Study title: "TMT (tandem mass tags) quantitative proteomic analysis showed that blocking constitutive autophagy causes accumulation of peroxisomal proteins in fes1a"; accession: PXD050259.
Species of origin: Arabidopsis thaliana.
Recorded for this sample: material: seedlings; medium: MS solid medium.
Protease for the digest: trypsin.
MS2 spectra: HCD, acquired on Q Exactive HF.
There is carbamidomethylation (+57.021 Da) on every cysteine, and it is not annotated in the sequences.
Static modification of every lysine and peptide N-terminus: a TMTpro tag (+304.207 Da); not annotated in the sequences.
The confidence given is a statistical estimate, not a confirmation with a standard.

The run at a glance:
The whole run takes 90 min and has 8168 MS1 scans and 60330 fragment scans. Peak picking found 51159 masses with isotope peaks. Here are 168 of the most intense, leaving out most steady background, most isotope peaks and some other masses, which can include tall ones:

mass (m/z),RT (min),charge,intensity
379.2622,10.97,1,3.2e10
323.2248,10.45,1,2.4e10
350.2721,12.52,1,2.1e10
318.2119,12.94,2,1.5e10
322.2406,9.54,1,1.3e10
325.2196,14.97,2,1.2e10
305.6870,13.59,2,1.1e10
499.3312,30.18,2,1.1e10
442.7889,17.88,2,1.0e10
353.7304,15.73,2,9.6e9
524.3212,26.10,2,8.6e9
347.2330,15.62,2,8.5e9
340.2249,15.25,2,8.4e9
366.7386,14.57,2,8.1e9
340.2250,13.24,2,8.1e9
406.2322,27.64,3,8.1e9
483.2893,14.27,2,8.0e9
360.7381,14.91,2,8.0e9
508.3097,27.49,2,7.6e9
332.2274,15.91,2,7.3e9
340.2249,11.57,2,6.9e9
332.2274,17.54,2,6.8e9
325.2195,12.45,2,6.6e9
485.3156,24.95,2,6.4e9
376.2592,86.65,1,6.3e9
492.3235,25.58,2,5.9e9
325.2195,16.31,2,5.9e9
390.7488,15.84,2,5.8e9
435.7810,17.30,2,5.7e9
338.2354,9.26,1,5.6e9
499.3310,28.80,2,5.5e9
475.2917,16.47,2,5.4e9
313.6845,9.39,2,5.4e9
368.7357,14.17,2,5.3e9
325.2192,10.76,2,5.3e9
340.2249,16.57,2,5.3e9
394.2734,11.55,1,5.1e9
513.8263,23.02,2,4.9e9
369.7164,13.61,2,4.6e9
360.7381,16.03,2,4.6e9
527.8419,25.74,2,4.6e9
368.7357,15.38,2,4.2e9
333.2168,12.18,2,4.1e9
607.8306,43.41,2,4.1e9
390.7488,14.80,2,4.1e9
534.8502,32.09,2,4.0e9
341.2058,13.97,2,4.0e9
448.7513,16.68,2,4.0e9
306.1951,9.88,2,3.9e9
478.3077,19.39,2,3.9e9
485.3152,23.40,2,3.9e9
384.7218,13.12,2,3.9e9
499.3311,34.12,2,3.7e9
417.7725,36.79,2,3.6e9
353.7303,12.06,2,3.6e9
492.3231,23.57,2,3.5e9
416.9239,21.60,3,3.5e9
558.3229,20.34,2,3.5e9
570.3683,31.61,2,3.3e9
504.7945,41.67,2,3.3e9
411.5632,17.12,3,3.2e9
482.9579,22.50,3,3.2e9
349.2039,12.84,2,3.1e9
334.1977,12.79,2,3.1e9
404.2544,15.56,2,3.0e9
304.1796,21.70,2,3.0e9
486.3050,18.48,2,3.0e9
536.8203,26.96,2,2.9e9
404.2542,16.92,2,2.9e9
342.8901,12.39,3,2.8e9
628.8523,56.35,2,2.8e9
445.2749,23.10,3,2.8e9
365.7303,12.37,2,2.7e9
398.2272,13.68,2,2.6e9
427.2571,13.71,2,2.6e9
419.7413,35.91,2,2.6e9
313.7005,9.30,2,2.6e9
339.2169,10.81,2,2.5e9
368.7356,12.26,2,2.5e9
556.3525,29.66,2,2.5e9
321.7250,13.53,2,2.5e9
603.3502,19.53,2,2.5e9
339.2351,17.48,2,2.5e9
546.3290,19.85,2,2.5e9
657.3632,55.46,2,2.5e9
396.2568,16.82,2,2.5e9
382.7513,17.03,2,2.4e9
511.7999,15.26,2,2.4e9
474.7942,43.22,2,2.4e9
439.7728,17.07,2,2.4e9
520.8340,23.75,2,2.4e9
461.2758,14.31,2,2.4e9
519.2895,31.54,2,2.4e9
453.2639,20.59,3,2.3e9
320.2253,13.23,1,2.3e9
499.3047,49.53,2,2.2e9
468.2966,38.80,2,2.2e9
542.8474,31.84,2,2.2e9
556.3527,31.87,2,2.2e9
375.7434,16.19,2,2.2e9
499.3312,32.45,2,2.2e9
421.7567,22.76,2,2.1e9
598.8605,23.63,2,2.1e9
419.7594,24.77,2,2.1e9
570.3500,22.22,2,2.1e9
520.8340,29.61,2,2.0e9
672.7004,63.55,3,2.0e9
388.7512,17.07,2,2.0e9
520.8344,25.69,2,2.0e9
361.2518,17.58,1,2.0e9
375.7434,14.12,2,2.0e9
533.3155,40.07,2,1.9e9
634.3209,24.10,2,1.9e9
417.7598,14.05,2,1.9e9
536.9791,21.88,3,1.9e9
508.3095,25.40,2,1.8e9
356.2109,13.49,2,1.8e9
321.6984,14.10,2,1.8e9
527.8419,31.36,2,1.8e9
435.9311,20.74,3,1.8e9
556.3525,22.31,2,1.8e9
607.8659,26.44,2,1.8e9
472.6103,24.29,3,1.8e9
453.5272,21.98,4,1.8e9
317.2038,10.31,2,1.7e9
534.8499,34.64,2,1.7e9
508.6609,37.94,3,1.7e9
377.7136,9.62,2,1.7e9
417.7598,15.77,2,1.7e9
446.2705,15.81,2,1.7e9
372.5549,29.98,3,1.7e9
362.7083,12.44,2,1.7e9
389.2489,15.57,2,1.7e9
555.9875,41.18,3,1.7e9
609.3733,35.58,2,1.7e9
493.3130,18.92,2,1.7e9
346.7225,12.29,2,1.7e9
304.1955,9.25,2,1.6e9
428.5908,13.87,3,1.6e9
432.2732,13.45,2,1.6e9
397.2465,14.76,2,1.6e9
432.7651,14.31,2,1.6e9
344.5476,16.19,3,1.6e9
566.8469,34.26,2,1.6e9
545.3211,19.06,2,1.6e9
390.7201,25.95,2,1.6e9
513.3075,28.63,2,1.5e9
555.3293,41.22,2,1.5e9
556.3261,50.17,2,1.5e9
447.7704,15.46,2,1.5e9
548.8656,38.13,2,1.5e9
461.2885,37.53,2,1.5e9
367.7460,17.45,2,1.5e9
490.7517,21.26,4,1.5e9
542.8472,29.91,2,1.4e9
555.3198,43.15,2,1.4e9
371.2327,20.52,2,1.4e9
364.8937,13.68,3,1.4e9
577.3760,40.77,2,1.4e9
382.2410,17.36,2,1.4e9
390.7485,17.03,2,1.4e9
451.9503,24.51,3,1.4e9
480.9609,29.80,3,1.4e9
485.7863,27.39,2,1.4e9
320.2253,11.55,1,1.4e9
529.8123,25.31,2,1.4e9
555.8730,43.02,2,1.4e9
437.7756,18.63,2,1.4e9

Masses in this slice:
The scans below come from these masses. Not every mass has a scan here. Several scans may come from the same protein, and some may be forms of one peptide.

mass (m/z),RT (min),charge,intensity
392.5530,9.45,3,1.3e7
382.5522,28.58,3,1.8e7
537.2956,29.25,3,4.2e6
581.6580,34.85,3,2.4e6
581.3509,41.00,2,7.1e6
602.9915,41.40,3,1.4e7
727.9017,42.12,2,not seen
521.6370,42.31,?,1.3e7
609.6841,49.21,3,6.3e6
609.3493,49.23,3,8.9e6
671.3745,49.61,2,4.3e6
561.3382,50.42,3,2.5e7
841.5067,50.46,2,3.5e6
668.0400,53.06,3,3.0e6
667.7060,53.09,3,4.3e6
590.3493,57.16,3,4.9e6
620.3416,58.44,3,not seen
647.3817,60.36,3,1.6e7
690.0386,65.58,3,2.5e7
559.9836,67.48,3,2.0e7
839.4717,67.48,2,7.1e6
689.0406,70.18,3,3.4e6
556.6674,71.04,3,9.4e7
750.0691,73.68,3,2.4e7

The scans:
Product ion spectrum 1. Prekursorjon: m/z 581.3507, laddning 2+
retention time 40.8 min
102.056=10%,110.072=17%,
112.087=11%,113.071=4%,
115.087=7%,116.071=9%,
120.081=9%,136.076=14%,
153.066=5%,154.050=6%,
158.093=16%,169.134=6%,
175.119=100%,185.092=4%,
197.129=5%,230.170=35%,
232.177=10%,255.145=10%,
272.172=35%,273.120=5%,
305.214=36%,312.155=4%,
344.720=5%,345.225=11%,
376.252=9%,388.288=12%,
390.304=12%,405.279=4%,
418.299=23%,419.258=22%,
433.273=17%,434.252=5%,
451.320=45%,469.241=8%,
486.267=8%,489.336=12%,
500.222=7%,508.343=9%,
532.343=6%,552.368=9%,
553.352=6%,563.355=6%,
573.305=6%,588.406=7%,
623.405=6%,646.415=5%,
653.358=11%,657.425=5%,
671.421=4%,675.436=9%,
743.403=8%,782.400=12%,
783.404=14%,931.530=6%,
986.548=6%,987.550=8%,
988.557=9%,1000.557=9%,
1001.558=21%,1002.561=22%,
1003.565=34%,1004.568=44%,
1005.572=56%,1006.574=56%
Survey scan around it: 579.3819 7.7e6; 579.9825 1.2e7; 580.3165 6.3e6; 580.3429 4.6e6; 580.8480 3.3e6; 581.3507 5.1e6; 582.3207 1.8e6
Call: IAVSPVDR with an M+1 precursor
How sure: very strong, 99%
Next best: n/a
Peak labels: 175.119 = y1, 486.267 = y4, 573.305 = y5, 743.403 = y7, 418.299 = b1, 489.336 = b2, 588.406 = b3, 675.436 = b4, 158.093 = y1-NH3, 273.120 = y2-NH3, 469.241 = y4-NH3, 657.425 = b4-H2O, 390.304 = a1, 312.155 = PVD internal, 112.087 = R-NH3 immonium, 305.214 = whole tag

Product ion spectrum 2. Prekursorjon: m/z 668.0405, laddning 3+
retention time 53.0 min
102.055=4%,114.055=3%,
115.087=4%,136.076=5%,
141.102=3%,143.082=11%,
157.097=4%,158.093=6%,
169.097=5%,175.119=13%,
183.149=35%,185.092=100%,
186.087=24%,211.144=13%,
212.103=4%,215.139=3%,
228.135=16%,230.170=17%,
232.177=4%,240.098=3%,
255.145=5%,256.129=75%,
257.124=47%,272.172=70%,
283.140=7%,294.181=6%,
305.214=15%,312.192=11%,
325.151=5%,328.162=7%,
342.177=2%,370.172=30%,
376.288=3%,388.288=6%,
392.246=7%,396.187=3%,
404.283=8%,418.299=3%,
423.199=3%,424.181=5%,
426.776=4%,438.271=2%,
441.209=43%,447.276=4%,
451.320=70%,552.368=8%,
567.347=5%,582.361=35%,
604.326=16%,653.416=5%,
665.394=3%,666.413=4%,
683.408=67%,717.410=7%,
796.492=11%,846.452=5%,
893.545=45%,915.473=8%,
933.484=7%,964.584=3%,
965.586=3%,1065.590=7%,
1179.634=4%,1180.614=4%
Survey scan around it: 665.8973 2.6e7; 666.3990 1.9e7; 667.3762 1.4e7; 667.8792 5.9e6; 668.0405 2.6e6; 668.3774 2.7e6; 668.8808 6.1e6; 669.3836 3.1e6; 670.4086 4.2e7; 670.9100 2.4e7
Call: SPDLESIGSGTTTK with an M+1 precursor
How sure: strong, 90%
Next best: n/a
Peak labels: 451.320 = y1, 552.368 = y2, 653.416 = y3, 392.246 = b1, 604.326 = b3, 717.410 = b4, 846.452 = b5, 933.484 = b6, 915.473 = b6-H2O, 102.055 = E immonium, 305.214 = whole tag

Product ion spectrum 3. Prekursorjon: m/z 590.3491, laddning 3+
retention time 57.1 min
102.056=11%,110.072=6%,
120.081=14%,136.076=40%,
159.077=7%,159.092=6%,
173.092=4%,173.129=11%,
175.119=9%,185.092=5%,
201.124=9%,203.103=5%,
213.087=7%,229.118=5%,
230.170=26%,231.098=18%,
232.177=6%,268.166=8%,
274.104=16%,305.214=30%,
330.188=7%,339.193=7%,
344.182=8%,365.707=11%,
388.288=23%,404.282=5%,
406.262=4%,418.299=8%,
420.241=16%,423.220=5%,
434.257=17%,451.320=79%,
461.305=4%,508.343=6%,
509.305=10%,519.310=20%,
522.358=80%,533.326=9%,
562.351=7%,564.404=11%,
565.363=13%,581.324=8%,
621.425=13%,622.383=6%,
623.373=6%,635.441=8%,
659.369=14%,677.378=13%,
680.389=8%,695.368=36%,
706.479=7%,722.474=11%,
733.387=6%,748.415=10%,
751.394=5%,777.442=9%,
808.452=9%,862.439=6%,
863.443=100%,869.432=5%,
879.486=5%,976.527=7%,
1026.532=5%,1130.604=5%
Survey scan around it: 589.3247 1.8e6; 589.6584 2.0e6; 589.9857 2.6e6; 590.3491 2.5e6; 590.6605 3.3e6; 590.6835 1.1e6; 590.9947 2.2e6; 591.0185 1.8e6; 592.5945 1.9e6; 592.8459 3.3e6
Call: DVASADLATVAK
How sure: very strong, 99%
Next best: n/a
Peak labels: 451.320 = y1, 522.358 = y2, 621.425 = y3, 722.474 = y4, 420.241 = b1, 519.310 = b2, 677.378 = b4, 748.415 = b5, 863.443 = b6, 976.527 = b7, 659.369 = b4-H2O, 1130.604 = b9-H2O, 562.351 = a3, 159.077 = AS internal, 173.092 = AT internal, 173.129 = TV-CO internal, 201.124 = TV internal, 229.118 = DL internal, 274.104 = SAD internal, 305.214 = whole tag

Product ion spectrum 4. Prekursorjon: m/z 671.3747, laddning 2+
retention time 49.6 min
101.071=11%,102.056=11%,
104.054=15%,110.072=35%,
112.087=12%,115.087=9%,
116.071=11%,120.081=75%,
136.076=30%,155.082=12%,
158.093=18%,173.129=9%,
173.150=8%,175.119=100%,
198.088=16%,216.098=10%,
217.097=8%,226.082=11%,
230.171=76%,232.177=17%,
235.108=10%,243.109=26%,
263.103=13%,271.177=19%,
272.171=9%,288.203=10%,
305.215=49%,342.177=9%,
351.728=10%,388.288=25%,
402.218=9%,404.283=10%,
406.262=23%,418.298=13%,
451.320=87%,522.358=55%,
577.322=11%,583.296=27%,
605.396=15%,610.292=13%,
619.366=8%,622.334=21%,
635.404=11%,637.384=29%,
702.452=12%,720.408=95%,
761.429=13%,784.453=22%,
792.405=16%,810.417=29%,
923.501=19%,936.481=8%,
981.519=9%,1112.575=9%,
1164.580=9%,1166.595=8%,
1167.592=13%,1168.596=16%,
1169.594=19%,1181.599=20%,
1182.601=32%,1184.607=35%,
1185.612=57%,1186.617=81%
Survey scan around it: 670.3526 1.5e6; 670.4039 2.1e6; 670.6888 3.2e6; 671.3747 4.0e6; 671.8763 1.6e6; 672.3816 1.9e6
Call: TTDTSLMLR
How sure: very strong, 99%
Next best: n/a
Peak labels: 175.119 = y1, 288.203 = y2, 619.366 = y5, 720.408 = y6, 936.481 = y8, 406.262 = b1, 622.334 = b3, 810.417 = b5, 923.501 = b6, 158.093 = y1-NH3, 271.177 = y2-NH3, 402.218 = y3-NH3, 792.405 = b5-H2O, 104.054 = M immonium, 112.087 = R-NH3 immonium, 305.215 = whole tag

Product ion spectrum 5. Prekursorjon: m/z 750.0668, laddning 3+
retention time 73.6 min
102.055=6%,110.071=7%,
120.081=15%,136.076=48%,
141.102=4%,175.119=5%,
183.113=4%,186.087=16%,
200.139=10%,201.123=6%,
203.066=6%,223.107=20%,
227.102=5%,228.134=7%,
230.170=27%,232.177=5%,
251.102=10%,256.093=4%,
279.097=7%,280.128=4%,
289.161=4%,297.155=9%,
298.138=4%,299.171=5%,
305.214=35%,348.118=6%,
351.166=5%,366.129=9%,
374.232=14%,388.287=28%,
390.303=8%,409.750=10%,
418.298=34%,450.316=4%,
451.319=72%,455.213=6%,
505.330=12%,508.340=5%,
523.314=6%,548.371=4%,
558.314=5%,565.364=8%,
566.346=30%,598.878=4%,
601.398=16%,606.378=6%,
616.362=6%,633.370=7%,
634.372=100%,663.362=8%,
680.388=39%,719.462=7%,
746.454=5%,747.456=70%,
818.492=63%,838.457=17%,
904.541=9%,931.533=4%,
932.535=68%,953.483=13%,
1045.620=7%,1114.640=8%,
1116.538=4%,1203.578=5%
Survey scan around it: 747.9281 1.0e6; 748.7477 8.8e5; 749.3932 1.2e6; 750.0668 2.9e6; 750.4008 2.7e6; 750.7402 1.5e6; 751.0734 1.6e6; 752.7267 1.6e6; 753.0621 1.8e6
Call: ISELANISYDSANDK
How sure: very strong, 99%
Next best: n/a
Peak labels: 451.319 = y1, 566.346 = y2, 680.388 = y3, 838.457 = y5, 953.483 = y6, 1116.538 = y7, 1203.578 = y8, 418.298 = b1, 505.330 = b2, 634.372 = b3, 747.456 = b4, 818.492 = b5, 932.535 = b6, 1045.620 = b7, 663.362 = y3-NH3, 616.362 = b3-H2O, 1114.640 = b8-H2O, 390.303 = a1, 606.378 = a3, 719.462 = a4, 904.541 = a6, 183.113 = IS-H2O internal, 186.087 = AN internal, 200.139 = NI-CO internal, 201.123 = IS internal, 203.066 = DS internal, 223.107 = SY-CO internal, 228.134 = NI internal, 251.102 = SY internal, 279.097 = YD internal, 299.171 = LAN internal, 348.118 = SYD-H2O internal, 366.129 = SYD internal, 102.055 = E immonium, 136.076 = Y immonium, 305.214 = whole tag

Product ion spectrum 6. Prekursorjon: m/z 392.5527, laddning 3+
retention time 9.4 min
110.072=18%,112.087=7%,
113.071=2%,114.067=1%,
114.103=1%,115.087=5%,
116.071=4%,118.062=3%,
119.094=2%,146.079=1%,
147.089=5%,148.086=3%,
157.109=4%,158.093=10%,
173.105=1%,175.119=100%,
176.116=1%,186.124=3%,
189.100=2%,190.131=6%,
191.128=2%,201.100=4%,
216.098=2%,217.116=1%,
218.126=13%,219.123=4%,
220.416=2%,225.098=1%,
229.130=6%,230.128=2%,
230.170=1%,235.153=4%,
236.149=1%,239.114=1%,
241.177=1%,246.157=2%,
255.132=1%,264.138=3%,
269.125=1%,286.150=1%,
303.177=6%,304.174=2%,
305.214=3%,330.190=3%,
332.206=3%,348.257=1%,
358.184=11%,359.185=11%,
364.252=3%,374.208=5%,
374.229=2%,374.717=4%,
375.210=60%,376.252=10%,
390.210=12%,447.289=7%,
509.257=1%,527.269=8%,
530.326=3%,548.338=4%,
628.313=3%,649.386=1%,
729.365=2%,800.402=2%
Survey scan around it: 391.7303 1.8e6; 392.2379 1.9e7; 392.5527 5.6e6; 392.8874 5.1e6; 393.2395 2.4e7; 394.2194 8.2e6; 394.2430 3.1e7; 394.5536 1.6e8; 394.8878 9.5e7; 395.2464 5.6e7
Call: AATTHSQR
How sure: very strong, 99%
Next best: n/a
Peak labels: 175.119 = y1, 303.177 = y2, 390.210 = y3, 527.269 = y4, 264.138 = y4 2+, 628.313 = y5, 729.365 = y6, 800.402 = y7, 376.252 = b1, 447.289 = b2, 548.338 = b3, 649.386 = b4, 157.109 = y1-H2O, 158.093 = y1-NH3, 286.150 = y2-NH3, 509.257 = y4-H2O, 255.132 = y4-H2O 2+, 530.326 = b3-H2O, 348.257 = a1, 216.098 = SQ internal, 225.098 = HS internal, 239.114 = TH internal, 110.072 = H immonium, 112.087 = R-NH3 immonium, 305.214 = whole tag

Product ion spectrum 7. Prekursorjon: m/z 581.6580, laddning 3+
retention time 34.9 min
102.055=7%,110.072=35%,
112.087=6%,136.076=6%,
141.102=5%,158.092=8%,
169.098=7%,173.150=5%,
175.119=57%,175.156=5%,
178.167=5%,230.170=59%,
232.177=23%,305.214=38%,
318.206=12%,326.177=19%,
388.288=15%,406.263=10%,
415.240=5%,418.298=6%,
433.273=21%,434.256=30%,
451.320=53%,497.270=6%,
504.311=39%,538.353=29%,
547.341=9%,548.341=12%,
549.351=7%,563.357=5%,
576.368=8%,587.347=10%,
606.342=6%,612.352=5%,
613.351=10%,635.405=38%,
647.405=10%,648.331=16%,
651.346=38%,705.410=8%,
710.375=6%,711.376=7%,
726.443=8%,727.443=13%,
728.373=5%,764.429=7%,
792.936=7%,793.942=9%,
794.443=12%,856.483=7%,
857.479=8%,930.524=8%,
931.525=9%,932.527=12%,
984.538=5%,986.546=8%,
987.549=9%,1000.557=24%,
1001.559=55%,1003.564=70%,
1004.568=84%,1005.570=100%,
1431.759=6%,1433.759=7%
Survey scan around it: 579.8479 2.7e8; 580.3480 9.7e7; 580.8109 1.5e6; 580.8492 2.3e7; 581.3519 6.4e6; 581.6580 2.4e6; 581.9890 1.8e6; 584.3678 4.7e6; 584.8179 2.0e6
Call: QAM(ox)LEGSAPSK
How sure: strong, 95%
Next best: n/a
Peak labels: 451.320 = y1, 538.353 = y2, 635.405 = y3, 318.206 = y3 2+, 433.273 = b1, 504.311 = b2, 651.346 = b3, 764.429 = b4, 587.347 = b3-CH4SO, 102.055 = E immonium, 305.214 = whole tag

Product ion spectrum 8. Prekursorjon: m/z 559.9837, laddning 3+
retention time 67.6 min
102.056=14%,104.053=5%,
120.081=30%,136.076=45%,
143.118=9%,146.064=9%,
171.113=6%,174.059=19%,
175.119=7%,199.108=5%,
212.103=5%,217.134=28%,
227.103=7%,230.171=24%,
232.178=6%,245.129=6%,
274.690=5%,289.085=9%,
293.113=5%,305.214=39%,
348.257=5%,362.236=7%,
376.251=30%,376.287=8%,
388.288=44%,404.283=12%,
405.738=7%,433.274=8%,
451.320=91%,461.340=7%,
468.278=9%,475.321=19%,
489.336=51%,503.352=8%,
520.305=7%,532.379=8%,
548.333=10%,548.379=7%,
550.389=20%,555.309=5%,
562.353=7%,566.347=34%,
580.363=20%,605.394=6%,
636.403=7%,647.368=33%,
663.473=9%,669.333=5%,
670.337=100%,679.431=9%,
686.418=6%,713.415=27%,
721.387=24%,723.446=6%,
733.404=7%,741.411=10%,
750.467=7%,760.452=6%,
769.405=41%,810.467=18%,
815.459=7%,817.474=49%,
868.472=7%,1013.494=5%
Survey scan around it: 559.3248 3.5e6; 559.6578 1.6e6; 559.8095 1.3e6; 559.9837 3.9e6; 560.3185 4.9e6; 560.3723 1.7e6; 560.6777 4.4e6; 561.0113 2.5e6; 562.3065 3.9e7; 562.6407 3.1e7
Call: YSDVVPFDK
How sure: very strong, 99%
Next best: n/a
Peak labels: 451.320 = y1, 566.347 = y2, 713.415 = y3, 810.467 = y4, 405.738 = y4 2+, 468.278 = b1, 555.309 = b2, 670.337 = b3, 769.405 = b4, 868.472 = b5, 548.333 = y2-H2O, 741.411 = a4, 120.081 = F immonium, 136.076 = Y immonium, 305.214 = whole tag
Another precursor seems to contribute: GAVDLGIAVEK [z=3] - 433.274 = b2, 580.363 = y2, 647.368 = b4, 679.431 = y3, 750.467 = y4, 760.452 = b5, 817.474 = b6

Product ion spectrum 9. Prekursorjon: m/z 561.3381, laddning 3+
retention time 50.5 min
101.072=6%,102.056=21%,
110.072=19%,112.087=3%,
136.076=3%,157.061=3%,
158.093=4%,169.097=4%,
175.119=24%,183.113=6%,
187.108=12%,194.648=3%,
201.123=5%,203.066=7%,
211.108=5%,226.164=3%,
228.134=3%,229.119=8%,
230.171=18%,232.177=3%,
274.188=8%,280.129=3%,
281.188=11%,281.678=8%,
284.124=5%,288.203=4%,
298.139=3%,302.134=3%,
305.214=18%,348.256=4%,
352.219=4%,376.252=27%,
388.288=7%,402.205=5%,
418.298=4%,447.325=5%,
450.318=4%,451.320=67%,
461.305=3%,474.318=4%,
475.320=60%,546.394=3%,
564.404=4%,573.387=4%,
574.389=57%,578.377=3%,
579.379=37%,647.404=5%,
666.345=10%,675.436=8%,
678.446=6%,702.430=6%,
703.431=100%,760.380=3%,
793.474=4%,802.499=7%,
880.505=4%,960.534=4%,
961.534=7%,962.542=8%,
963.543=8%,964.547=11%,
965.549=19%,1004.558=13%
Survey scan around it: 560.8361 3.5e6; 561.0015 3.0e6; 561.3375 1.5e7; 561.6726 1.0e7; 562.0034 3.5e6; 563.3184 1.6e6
Call: AVVEVSDVQK
How sure: very strong, 99%
Next best: n/a
Peak labels: 451.320 = y1, 226.164 = y1 2+, 579.379 = y2, 678.446 = y3, 793.474 = y4, 880.505 = y5, 376.252 = b1, 475.320 = b2, 574.389 = b3, 703.431 = b4, 802.499 = b5, 1004.558 = b7, 281.678 = y2-NH3 2+, 962.542 = y6-NH3, 348.256 = a1, 447.325 = a2, 546.394 = a3, 675.436 = a4, 169.097 = VS-H2O internal, 187.108 = VS internal, 201.123 = VE-CO internal, 203.066 = SD internal, 211.108 = VE-H2O internal, 228.134 = VQ internal, 229.119 = VE internal, 284.124 = VSD-H2O internal, 302.134 = VSD internal, 101.072 = Q immonium, 102.056 = E immonium, 305.214 = whole tag, 963.543 = y6-NH3 iso1

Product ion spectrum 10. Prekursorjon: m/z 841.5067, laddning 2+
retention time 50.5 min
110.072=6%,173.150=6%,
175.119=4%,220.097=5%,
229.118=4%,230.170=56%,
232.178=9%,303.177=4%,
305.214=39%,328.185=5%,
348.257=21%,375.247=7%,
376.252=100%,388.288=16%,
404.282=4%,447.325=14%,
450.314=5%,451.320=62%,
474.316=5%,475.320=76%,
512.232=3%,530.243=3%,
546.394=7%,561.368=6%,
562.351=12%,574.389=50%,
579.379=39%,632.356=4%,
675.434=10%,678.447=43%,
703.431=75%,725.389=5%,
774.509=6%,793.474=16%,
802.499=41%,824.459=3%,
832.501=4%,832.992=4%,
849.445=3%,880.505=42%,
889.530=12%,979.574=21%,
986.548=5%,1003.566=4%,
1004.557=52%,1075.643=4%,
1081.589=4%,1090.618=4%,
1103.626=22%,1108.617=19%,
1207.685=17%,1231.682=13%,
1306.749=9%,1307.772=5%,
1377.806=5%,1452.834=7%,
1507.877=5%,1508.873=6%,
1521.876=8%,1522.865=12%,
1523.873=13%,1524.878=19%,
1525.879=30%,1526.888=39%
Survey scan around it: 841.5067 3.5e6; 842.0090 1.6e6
Same neutral mass as scan 9, at another charge and at about the same time. Shared peaks include scan 9's b4, b5, b7, y1, y2, y3, y4 and y5.
Call: AVVEVSDVQK
How sure: very strong, 99%
Next best: n/a
Peak labels: 451.320 = y1, 579.379 = y2, 678.447 = y3, 793.474 = y4, 880.505 = y5, 979.574 = y6, 1108.617 = y7, 1207.685 = y8, 1306.749 = y9, 376.252 = b1, 475.320 = b2, 574.389 = b3, 703.431 = b4, 802.499 = b5, 889.530 = b6, 1004.557 = b7, 1103.626 = b8, 1231.682 = b9, 561.368 = y2-H2O, 562.351 = y2-NH3, 986.548 = b7-H2O, 348.257 = a1, 447.325 = a2, 546.394 = a3, 675.434 = a4, 774.509 = a5, 832.501 = precursor-H2O 2+, 832.992 = precursor-NH3 2+, 229.118 = VE internal, 328.185 = VVE internal, 305.214 = whole tag

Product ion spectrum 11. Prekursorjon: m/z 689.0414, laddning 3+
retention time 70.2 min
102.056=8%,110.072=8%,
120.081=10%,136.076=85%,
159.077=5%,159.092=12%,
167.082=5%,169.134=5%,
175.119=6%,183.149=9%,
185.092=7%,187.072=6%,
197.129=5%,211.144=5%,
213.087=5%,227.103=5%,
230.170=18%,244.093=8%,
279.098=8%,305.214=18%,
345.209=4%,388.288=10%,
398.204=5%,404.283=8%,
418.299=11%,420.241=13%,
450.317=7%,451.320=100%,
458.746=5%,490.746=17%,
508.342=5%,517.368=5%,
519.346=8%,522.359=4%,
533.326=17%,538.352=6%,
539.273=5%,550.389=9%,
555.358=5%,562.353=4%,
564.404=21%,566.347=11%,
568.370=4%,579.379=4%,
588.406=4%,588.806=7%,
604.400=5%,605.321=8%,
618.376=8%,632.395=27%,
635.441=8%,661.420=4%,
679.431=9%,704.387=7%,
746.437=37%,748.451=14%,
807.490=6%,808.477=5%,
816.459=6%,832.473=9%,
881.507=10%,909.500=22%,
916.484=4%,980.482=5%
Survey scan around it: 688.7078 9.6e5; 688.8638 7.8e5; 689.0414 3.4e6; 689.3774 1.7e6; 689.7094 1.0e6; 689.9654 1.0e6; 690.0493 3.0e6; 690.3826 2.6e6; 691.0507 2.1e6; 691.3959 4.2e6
Call: DLVGGYYDAGDAIK
How sure: very strong, 99%
Next best: n/a
Peak labels: 451.320 = y1, 564.404 = y2, 635.441 = y3, 807.490 = y5, 420.241 = b1, 533.326 = b2, 632.395 = b3, 746.437 = b5, 909.500 = b6, 604.400 = a3, 881.507 = a6, 159.077 = DA-CO internal, 187.072 = DA internal, 244.093 = DAG internal, 279.098 = YD internal, 136.076 = Y immonium, 305.214 = whole tag

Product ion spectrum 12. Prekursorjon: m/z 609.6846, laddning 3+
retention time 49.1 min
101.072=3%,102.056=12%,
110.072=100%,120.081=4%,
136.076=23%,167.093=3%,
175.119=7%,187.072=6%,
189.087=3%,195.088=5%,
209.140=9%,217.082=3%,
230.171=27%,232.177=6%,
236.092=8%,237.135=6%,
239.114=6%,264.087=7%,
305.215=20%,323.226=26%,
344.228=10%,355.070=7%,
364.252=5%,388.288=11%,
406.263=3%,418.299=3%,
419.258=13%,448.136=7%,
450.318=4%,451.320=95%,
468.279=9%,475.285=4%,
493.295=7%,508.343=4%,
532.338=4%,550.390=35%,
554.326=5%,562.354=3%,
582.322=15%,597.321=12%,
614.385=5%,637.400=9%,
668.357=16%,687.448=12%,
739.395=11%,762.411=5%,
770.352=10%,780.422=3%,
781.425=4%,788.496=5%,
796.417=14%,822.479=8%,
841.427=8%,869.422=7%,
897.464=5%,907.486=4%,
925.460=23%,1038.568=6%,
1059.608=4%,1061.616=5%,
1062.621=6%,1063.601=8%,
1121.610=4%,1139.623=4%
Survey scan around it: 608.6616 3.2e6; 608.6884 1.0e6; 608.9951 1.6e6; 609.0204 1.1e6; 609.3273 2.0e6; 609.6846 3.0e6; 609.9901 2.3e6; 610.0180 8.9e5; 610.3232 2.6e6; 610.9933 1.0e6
Call: YEAAGELTHVK with an M+1 precursor
How sure: very strong, 99%
Next best: n/a
Peak labels: 451.320 = y1, 550.390 = y2, 687.448 = y3, 344.228 = y3 2+, 788.496 = y4, 468.279 = b1, 597.321 = b2, 668.357 = b3, 739.395 = b4, 796.417 = b5, 925.460 = b6, 897.464 = a6, 187.072 = GE internal, 209.140 = HV-CO internal, 237.135 = HV internal, 239.114 = TH internal, 102.056 = E immonium, 110.072 = H immonium, 136.076 = Y immonium, 305.215 = whole tag

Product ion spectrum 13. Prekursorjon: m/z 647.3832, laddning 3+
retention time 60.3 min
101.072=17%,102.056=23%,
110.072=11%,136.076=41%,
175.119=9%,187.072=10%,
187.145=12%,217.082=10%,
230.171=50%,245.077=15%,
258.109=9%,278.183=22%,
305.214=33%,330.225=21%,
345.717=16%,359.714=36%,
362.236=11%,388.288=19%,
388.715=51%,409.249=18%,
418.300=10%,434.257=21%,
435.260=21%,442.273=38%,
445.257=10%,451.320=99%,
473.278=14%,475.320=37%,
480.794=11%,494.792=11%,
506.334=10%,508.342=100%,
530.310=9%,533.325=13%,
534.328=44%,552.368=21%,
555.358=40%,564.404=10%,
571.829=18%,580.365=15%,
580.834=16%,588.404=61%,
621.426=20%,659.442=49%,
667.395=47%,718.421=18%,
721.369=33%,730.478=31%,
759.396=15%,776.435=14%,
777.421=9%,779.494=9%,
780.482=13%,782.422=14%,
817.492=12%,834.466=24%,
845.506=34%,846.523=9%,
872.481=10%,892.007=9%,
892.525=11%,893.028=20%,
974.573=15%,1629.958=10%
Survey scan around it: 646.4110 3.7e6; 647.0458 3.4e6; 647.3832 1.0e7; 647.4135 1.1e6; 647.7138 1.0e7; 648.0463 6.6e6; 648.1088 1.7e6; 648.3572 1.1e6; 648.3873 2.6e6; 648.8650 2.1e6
Call: AREDLVATLSEK
How sure: very strong, 99%
Next best: n/a
Peak labels: 451.320 = y1, 580.365 = y2, 667.395 = y3, 780.482 = y4, 388.715 = b4 2+, 445.257 = b5 2+, 494.792 = b6 2+, 530.310 = b7 2+, 580.834 = b8 2+, 759.396 = b4-NH3, 872.481 = b5-NH3, 571.829 = b8-H2O 2+, 102.056 = E immonium, 305.214 = whole tag
Another precursor seems to contribute: GILAADESTGTIGK [z=3] - 475.320 = b2, 508.342 = y2, 588.404 = b3, 621.426 = y3, 659.442 = b4, 730.478 = b5, 779.494 = y5, 845.506 = b6

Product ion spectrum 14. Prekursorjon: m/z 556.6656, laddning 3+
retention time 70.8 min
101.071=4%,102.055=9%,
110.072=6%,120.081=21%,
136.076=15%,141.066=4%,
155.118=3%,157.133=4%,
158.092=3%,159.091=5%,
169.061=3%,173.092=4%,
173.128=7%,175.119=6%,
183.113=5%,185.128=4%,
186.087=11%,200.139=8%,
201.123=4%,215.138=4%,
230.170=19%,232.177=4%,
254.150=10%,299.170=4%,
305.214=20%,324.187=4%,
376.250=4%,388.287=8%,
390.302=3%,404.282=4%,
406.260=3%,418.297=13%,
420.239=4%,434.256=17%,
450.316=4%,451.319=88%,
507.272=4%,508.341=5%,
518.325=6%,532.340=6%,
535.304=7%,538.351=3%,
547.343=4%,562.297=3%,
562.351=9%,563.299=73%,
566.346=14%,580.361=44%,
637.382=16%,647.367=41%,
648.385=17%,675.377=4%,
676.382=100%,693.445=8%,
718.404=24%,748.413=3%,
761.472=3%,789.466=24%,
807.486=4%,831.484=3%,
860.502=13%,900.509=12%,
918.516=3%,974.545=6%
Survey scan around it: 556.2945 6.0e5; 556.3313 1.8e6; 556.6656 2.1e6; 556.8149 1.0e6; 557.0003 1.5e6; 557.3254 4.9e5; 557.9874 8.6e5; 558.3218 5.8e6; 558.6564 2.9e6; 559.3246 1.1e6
Call: LNDALSIADK
How sure: very strong, 99%
Next best: n/a
Peak labels: 451.319 = y1, 566.346 = y2, 637.382 = y3, 418.297 = b1, 532.340 = b2, 647.367 = b3, 718.404 = b4, 831.484 = b5, 918.516 = b6, 900.509 = b6-H2O, 390.302 = a1, 305.214 = whole tag
Another precursor seems to contribute: EEIIANLEK [z=3] - 563.299 = b2, 580.361 = y2, 676.382 = b3, 693.445 = y3, 789.466 = b4, 807.486 = y4, 860.502 = b5, 974.545 = b6

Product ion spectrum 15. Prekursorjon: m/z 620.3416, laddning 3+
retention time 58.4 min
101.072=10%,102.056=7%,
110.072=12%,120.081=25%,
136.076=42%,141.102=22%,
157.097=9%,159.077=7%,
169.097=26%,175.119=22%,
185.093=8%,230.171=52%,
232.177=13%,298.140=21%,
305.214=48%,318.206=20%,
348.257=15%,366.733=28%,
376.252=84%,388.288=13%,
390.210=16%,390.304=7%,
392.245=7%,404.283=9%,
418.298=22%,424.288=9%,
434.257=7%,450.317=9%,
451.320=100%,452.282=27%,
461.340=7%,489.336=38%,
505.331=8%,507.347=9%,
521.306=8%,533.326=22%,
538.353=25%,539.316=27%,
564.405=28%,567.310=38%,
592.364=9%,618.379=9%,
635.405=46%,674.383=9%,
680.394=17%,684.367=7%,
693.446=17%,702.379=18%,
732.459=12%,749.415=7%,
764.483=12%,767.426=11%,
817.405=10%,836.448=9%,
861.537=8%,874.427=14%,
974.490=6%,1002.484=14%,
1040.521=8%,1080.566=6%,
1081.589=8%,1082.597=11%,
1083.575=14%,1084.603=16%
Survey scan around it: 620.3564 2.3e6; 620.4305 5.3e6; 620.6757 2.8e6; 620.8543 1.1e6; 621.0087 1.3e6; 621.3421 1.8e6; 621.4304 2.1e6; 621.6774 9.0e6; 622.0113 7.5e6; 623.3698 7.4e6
Call: FDLSSADSPPSK
How sure: very strong, 99%
Next best: n/a
Peak labels: 451.320 = y1, 538.353 = y2, 635.405 = y3, 318.206 = y3 2+, 732.459 = y4, 366.733 = y4 2+, 452.282 = b1, 567.310 = b2, 680.394 = b3, 767.426 = b4, 1040.521 = b7, 618.379 = y3-NH3, 749.415 = b4-H2O, 836.448 = b5-H2O, 424.288 = a1, 539.316 = a2, 120.081 = F immonium, 305.214 = whole tag

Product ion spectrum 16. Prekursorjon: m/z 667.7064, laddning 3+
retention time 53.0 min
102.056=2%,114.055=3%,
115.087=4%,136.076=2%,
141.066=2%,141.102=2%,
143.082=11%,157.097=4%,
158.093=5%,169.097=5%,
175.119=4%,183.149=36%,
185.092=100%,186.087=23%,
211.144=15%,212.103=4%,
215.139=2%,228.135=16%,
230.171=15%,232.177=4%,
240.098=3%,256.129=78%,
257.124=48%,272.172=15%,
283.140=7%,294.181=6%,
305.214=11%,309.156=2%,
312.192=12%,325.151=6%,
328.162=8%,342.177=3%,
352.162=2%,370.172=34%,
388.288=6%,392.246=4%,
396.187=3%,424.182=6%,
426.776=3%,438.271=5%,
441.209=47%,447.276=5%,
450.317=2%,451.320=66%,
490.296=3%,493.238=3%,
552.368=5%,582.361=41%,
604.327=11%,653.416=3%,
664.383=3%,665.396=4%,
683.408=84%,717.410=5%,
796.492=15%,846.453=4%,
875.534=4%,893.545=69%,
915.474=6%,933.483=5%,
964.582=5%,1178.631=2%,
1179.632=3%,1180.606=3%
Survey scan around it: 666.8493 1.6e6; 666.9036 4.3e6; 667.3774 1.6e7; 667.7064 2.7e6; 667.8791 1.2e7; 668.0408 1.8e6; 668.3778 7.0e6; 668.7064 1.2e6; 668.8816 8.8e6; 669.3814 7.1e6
Call: SPDLESIGSGTTTK
How sure: strong, 90%
Next best: n/a
Peak labels: 451.320 = y1, 552.368 = y2, 653.416 = y3, 392.246 = b1, 604.327 = b3, 717.410 = b4, 846.453 = b5, 933.483 = b6, 915.474 = b6-H2O, 102.056 = E immonium, 305.214 = whole tag

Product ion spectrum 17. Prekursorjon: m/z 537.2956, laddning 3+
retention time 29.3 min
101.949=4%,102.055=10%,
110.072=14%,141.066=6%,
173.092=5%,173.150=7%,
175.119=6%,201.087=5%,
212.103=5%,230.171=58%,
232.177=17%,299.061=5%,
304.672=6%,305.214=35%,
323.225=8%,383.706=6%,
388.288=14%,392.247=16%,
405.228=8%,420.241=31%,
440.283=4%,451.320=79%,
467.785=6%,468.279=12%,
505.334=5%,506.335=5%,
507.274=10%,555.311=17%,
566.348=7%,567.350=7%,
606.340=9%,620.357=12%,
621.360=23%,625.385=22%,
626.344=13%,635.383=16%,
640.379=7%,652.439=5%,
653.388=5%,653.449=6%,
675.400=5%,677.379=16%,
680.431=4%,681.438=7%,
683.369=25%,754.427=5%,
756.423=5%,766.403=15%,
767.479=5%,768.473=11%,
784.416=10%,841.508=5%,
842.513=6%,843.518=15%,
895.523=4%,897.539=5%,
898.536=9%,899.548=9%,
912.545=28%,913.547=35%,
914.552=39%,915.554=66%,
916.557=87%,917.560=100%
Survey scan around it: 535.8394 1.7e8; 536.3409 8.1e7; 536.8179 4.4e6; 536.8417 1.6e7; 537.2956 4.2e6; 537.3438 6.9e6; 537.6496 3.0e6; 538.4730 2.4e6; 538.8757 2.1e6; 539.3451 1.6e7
Call: YSAGTAESSK with an M+1 precursor
How sure: very strong, 99%
Next best: n/a
Peak labels: 451.320 = y1, 625.385 = y3, 754.427 = y4, 468.279 = b1, 555.311 = b2, 626.344 = b3, 683.369 = b4, 784.416 = b5, 766.403 = b5-H2O, 440.283 = a1, 756.423 = a5, 102.055 = E immonium, 305.214 = whole tag

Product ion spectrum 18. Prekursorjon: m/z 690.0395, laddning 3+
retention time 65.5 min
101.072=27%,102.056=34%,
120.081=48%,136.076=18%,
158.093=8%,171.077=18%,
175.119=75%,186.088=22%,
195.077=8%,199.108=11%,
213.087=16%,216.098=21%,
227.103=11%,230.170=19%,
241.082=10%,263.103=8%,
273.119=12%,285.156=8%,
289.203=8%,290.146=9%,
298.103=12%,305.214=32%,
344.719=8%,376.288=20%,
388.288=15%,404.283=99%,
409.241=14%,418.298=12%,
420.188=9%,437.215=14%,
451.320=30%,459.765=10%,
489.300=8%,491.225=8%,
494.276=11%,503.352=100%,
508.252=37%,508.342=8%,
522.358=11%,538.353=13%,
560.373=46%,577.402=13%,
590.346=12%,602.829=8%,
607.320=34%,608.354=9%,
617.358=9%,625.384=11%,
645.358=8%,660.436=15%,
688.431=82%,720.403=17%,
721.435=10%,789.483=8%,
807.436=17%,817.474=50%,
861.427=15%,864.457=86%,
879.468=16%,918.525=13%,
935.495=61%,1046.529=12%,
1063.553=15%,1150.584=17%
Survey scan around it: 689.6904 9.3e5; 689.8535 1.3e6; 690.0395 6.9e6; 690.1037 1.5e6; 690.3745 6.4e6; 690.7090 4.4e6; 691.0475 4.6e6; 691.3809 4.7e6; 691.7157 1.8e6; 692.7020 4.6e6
Call: VVGQETSQAGSLVAFDR
How sure: very strong, 99%
Next best: n/a
Peak labels: 175.119 = y1, 290.146 = y2, 437.215 = y3, 508.252 = y4, 607.320 = y5, 720.403 = y6, 807.436 = y7, 864.457 = y8, 935.495 = y9, 1063.553 = y10, 1150.584 = y11, 404.283 = b1, 503.352 = b2, 560.373 = b3, 688.431 = b4, 817.474 = b5, 918.525 = b6, 158.093 = y1-NH3, 273.119 = y2-NH3, 420.188 = y3-NH3, 491.225 = y4-NH3, 1046.529 = y10-NH3, 376.288 = a1, 660.436 = a4, 789.483 = a5, 186.088 = GQ internal, 216.098 = SQ internal, 263.103 = FD internal, 285.156 = VGQ internal, 101.072 = Q immonium, 102.056 = E immonium, 120.081 = F immonium, 305.214 = whole tag

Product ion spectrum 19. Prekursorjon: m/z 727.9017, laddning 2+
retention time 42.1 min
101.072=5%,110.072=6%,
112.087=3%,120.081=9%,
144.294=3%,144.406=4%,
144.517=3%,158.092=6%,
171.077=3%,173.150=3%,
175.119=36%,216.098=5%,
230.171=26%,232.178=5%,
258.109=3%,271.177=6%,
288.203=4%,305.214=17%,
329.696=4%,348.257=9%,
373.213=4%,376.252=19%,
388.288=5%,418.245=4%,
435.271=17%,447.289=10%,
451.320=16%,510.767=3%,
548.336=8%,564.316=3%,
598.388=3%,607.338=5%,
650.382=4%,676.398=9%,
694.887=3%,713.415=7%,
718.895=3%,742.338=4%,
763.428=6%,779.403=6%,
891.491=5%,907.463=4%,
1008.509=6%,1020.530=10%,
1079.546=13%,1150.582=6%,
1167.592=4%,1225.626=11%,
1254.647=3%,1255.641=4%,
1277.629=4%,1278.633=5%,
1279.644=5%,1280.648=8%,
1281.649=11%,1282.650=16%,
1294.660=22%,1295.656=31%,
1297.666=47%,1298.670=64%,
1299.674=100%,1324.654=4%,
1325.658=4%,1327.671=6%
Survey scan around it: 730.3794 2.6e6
Call: AATQSQEFLR
How sure: very strong, 99%
Next best: n/a
Peak labels: 175.119 = y1, 288.203 = y2, 435.271 = y3, 564.316 = y4, 779.403 = y6, 907.463 = y7, 1008.509 = y8, 1079.546 = y9, 376.252 = b1, 447.289 = b2, 548.336 = b3, 676.398 = b4, 763.428 = b5, 891.491 = b6, 1020.530 = b7, 1167.592 = b8, 158.092 = y1-NH3, 271.177 = y2-NH3, 418.245 = y3-NH3, 1150.582 = b8-NH3, 348.257 = a1, 718.895 = precursor-H2O 2+, 101.072 = Q immonium, 112.087 = R-NH3 immonium, 120.081 = F immonium, 305.214 = whole tag

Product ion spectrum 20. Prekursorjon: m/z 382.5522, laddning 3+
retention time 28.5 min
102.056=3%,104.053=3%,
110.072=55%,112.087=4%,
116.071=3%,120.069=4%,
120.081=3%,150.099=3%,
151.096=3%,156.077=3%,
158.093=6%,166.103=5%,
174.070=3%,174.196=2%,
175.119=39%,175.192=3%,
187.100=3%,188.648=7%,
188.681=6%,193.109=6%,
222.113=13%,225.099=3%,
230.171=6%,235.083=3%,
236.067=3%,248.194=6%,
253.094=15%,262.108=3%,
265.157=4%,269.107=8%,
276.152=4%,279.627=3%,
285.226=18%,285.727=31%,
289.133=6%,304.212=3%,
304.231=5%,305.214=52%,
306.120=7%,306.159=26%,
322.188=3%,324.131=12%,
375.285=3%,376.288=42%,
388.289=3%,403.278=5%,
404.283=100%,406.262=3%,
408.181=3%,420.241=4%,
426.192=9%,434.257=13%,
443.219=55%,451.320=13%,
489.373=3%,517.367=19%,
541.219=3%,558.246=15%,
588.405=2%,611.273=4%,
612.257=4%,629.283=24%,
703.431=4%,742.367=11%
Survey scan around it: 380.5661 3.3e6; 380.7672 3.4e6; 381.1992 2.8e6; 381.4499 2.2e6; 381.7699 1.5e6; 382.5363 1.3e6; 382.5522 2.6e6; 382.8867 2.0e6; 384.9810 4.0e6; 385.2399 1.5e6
Call: VIADHMR
How sure: very strong, 99%
Next best: n/a
Peak labels: 175.119 = y1, 306.159 = y2, 443.219 = y3, 222.113 = y3 2+, 558.246 = y4, 279.627 = y4 2+, 629.283 = y5, 742.367 = y6, 404.283 = b1, 517.367 = b2, 588.405 = b3, 703.431 = b4, 158.093 = y1-NH3, 289.133 = y2-NH3, 426.192 = y3-NH3, 541.219 = y4-NH3, 611.273 = y5-H2O, 612.257 = y5-NH3, 376.288 = a1, 489.373 = a2, 225.099 = DH-CO internal, 253.094 = DH internal, 269.107 = HM internal, 324.131 = ADH internal, 104.053 = M immonium, 110.072 = H immonium, 112.087 = R-NH3 immonium, 305.214 = whole tag

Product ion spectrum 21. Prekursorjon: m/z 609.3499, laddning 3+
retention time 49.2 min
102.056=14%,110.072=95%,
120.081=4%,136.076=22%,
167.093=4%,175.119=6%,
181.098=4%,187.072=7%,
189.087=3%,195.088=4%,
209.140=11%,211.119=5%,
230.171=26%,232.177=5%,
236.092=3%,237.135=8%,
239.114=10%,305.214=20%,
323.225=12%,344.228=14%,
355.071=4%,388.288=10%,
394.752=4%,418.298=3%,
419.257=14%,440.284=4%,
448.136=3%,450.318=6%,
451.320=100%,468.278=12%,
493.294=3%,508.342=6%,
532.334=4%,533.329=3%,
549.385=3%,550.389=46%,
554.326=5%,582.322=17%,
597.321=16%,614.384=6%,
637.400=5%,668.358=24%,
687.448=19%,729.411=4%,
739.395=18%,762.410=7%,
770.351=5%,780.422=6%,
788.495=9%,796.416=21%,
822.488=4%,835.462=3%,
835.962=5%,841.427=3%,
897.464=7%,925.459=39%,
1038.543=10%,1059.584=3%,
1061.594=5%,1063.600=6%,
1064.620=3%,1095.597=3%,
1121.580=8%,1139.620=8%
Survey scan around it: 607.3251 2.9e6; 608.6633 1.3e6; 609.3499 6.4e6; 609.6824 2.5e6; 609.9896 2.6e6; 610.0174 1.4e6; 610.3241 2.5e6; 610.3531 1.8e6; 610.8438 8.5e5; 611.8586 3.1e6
Call: YEAAGELTHVK
How sure: very strong, 99%
Next best: n/a
Peak labels: 451.320 = y1, 550.389 = y2, 687.448 = y3, 344.228 = y3 2+, 788.495 = y4, 394.752 = y4 2+, 468.278 = b1, 597.321 = b2, 668.358 = b3, 739.395 = b4, 796.416 = b5, 925.459 = b6, 1038.543 = b7, 1121.580 = b8-H2O, 440.284 = a1, 897.464 = a6, 187.072 = GE internal, 209.140 = HV-CO internal, 211.119 = TH-CO internal, 237.135 = HV internal, 239.114 = TH internal, 102.056 = E immonium, 110.072 = H immonium, 136.076 = Y immonium, 305.214 = whole tag

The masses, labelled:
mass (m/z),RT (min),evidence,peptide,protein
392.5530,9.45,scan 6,AATTHSQR,IPK
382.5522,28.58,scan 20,VIADHMR,EMB86
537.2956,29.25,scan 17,YSAGTAESSK with an M+1 precursor,KOR
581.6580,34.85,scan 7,QAM(ox)LEGSAPSK,IPK
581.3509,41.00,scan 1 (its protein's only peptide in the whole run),IAVSPVDR with an M+1 precursor,Protein kinase superfamily protein (A0A654F213) (rests on one peptide)
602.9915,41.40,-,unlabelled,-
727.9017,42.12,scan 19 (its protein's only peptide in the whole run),AATQSQEFLR,SAC4 (or a close relative) (rests on one peptide)
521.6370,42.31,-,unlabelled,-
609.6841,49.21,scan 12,YEAAGELTHVK with an M+1 precursor,KOR
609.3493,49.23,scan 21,YEAAGELTHVK,KOR
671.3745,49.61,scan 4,TTDTSLMLR,PTP1
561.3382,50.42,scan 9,AVVEVSDVQK,EMB86
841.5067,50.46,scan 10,AVVEVSDVQK,EMB86
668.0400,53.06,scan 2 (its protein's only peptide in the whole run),SPDLESIGSGTTTK with an M+1 precursor,Protein kinase superfamily protein (A0A654F213) (rests on one peptide)
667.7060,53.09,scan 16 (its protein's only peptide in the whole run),SPDLESIGSGTTTK,Protein kinase superfamily protein (A0A654F213) (rests on one peptide)
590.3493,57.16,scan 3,DVASADLATVAK,IPK
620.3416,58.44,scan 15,FDLSSADSPPSK,PTP1
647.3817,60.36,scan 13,AREDLVATLSEK,EMB86
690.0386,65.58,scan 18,VVGQETSQAGSLVAFDR,EMB86
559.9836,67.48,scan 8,YSDVVPFDK,PTP1
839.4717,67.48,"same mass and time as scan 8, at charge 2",YSDVVPFDK,PTP1
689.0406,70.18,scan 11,DLVGGYYDAGDAIK,KOR
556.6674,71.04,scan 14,LNDALSIADK,EMB86
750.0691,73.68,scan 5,ISELANISYDSANDK,EMB86

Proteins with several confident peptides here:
- Scans 1, 2 and 16: 2 peptides of Protein kinase superfamily protein (AN1_LOCUS10583, A0A654F213). These scans cover residues 5-18 and 281-288 of its 698 residues.
- Scans 3, 6 and 7: 3 peptides of Isopentenyl phosphate kinase (IPK, Q8H1F7). These scans cover residues 47-57, 164-175 and 302-309 of its 332 residues.
- Scans 4, 8 and 15: 3 peptides of Protein-tyrosine-phosphatase PTP1 (PTP1, O82656). These scans cover residues 19-30, 93-101 and 200-208 of its 340 residues.
- Scans 5, 9, 10, 13, 14, 18 and 20: 6 peptides of Alanine--tRNA ligase, chloroplastic/mitochondrial (EMB86, Q9FFC7). These scans cover residues 327-341, 348-354, 455-464, 608-617, 668-684 and 965-976 of its 978 residues.
- Scans 11, 12, 17 and 21: 3 peptides of Endoglucanase 25 (KOR, Q38890). These scans cover residues 155-168, 191-201 and 312-321 of its 621 residues.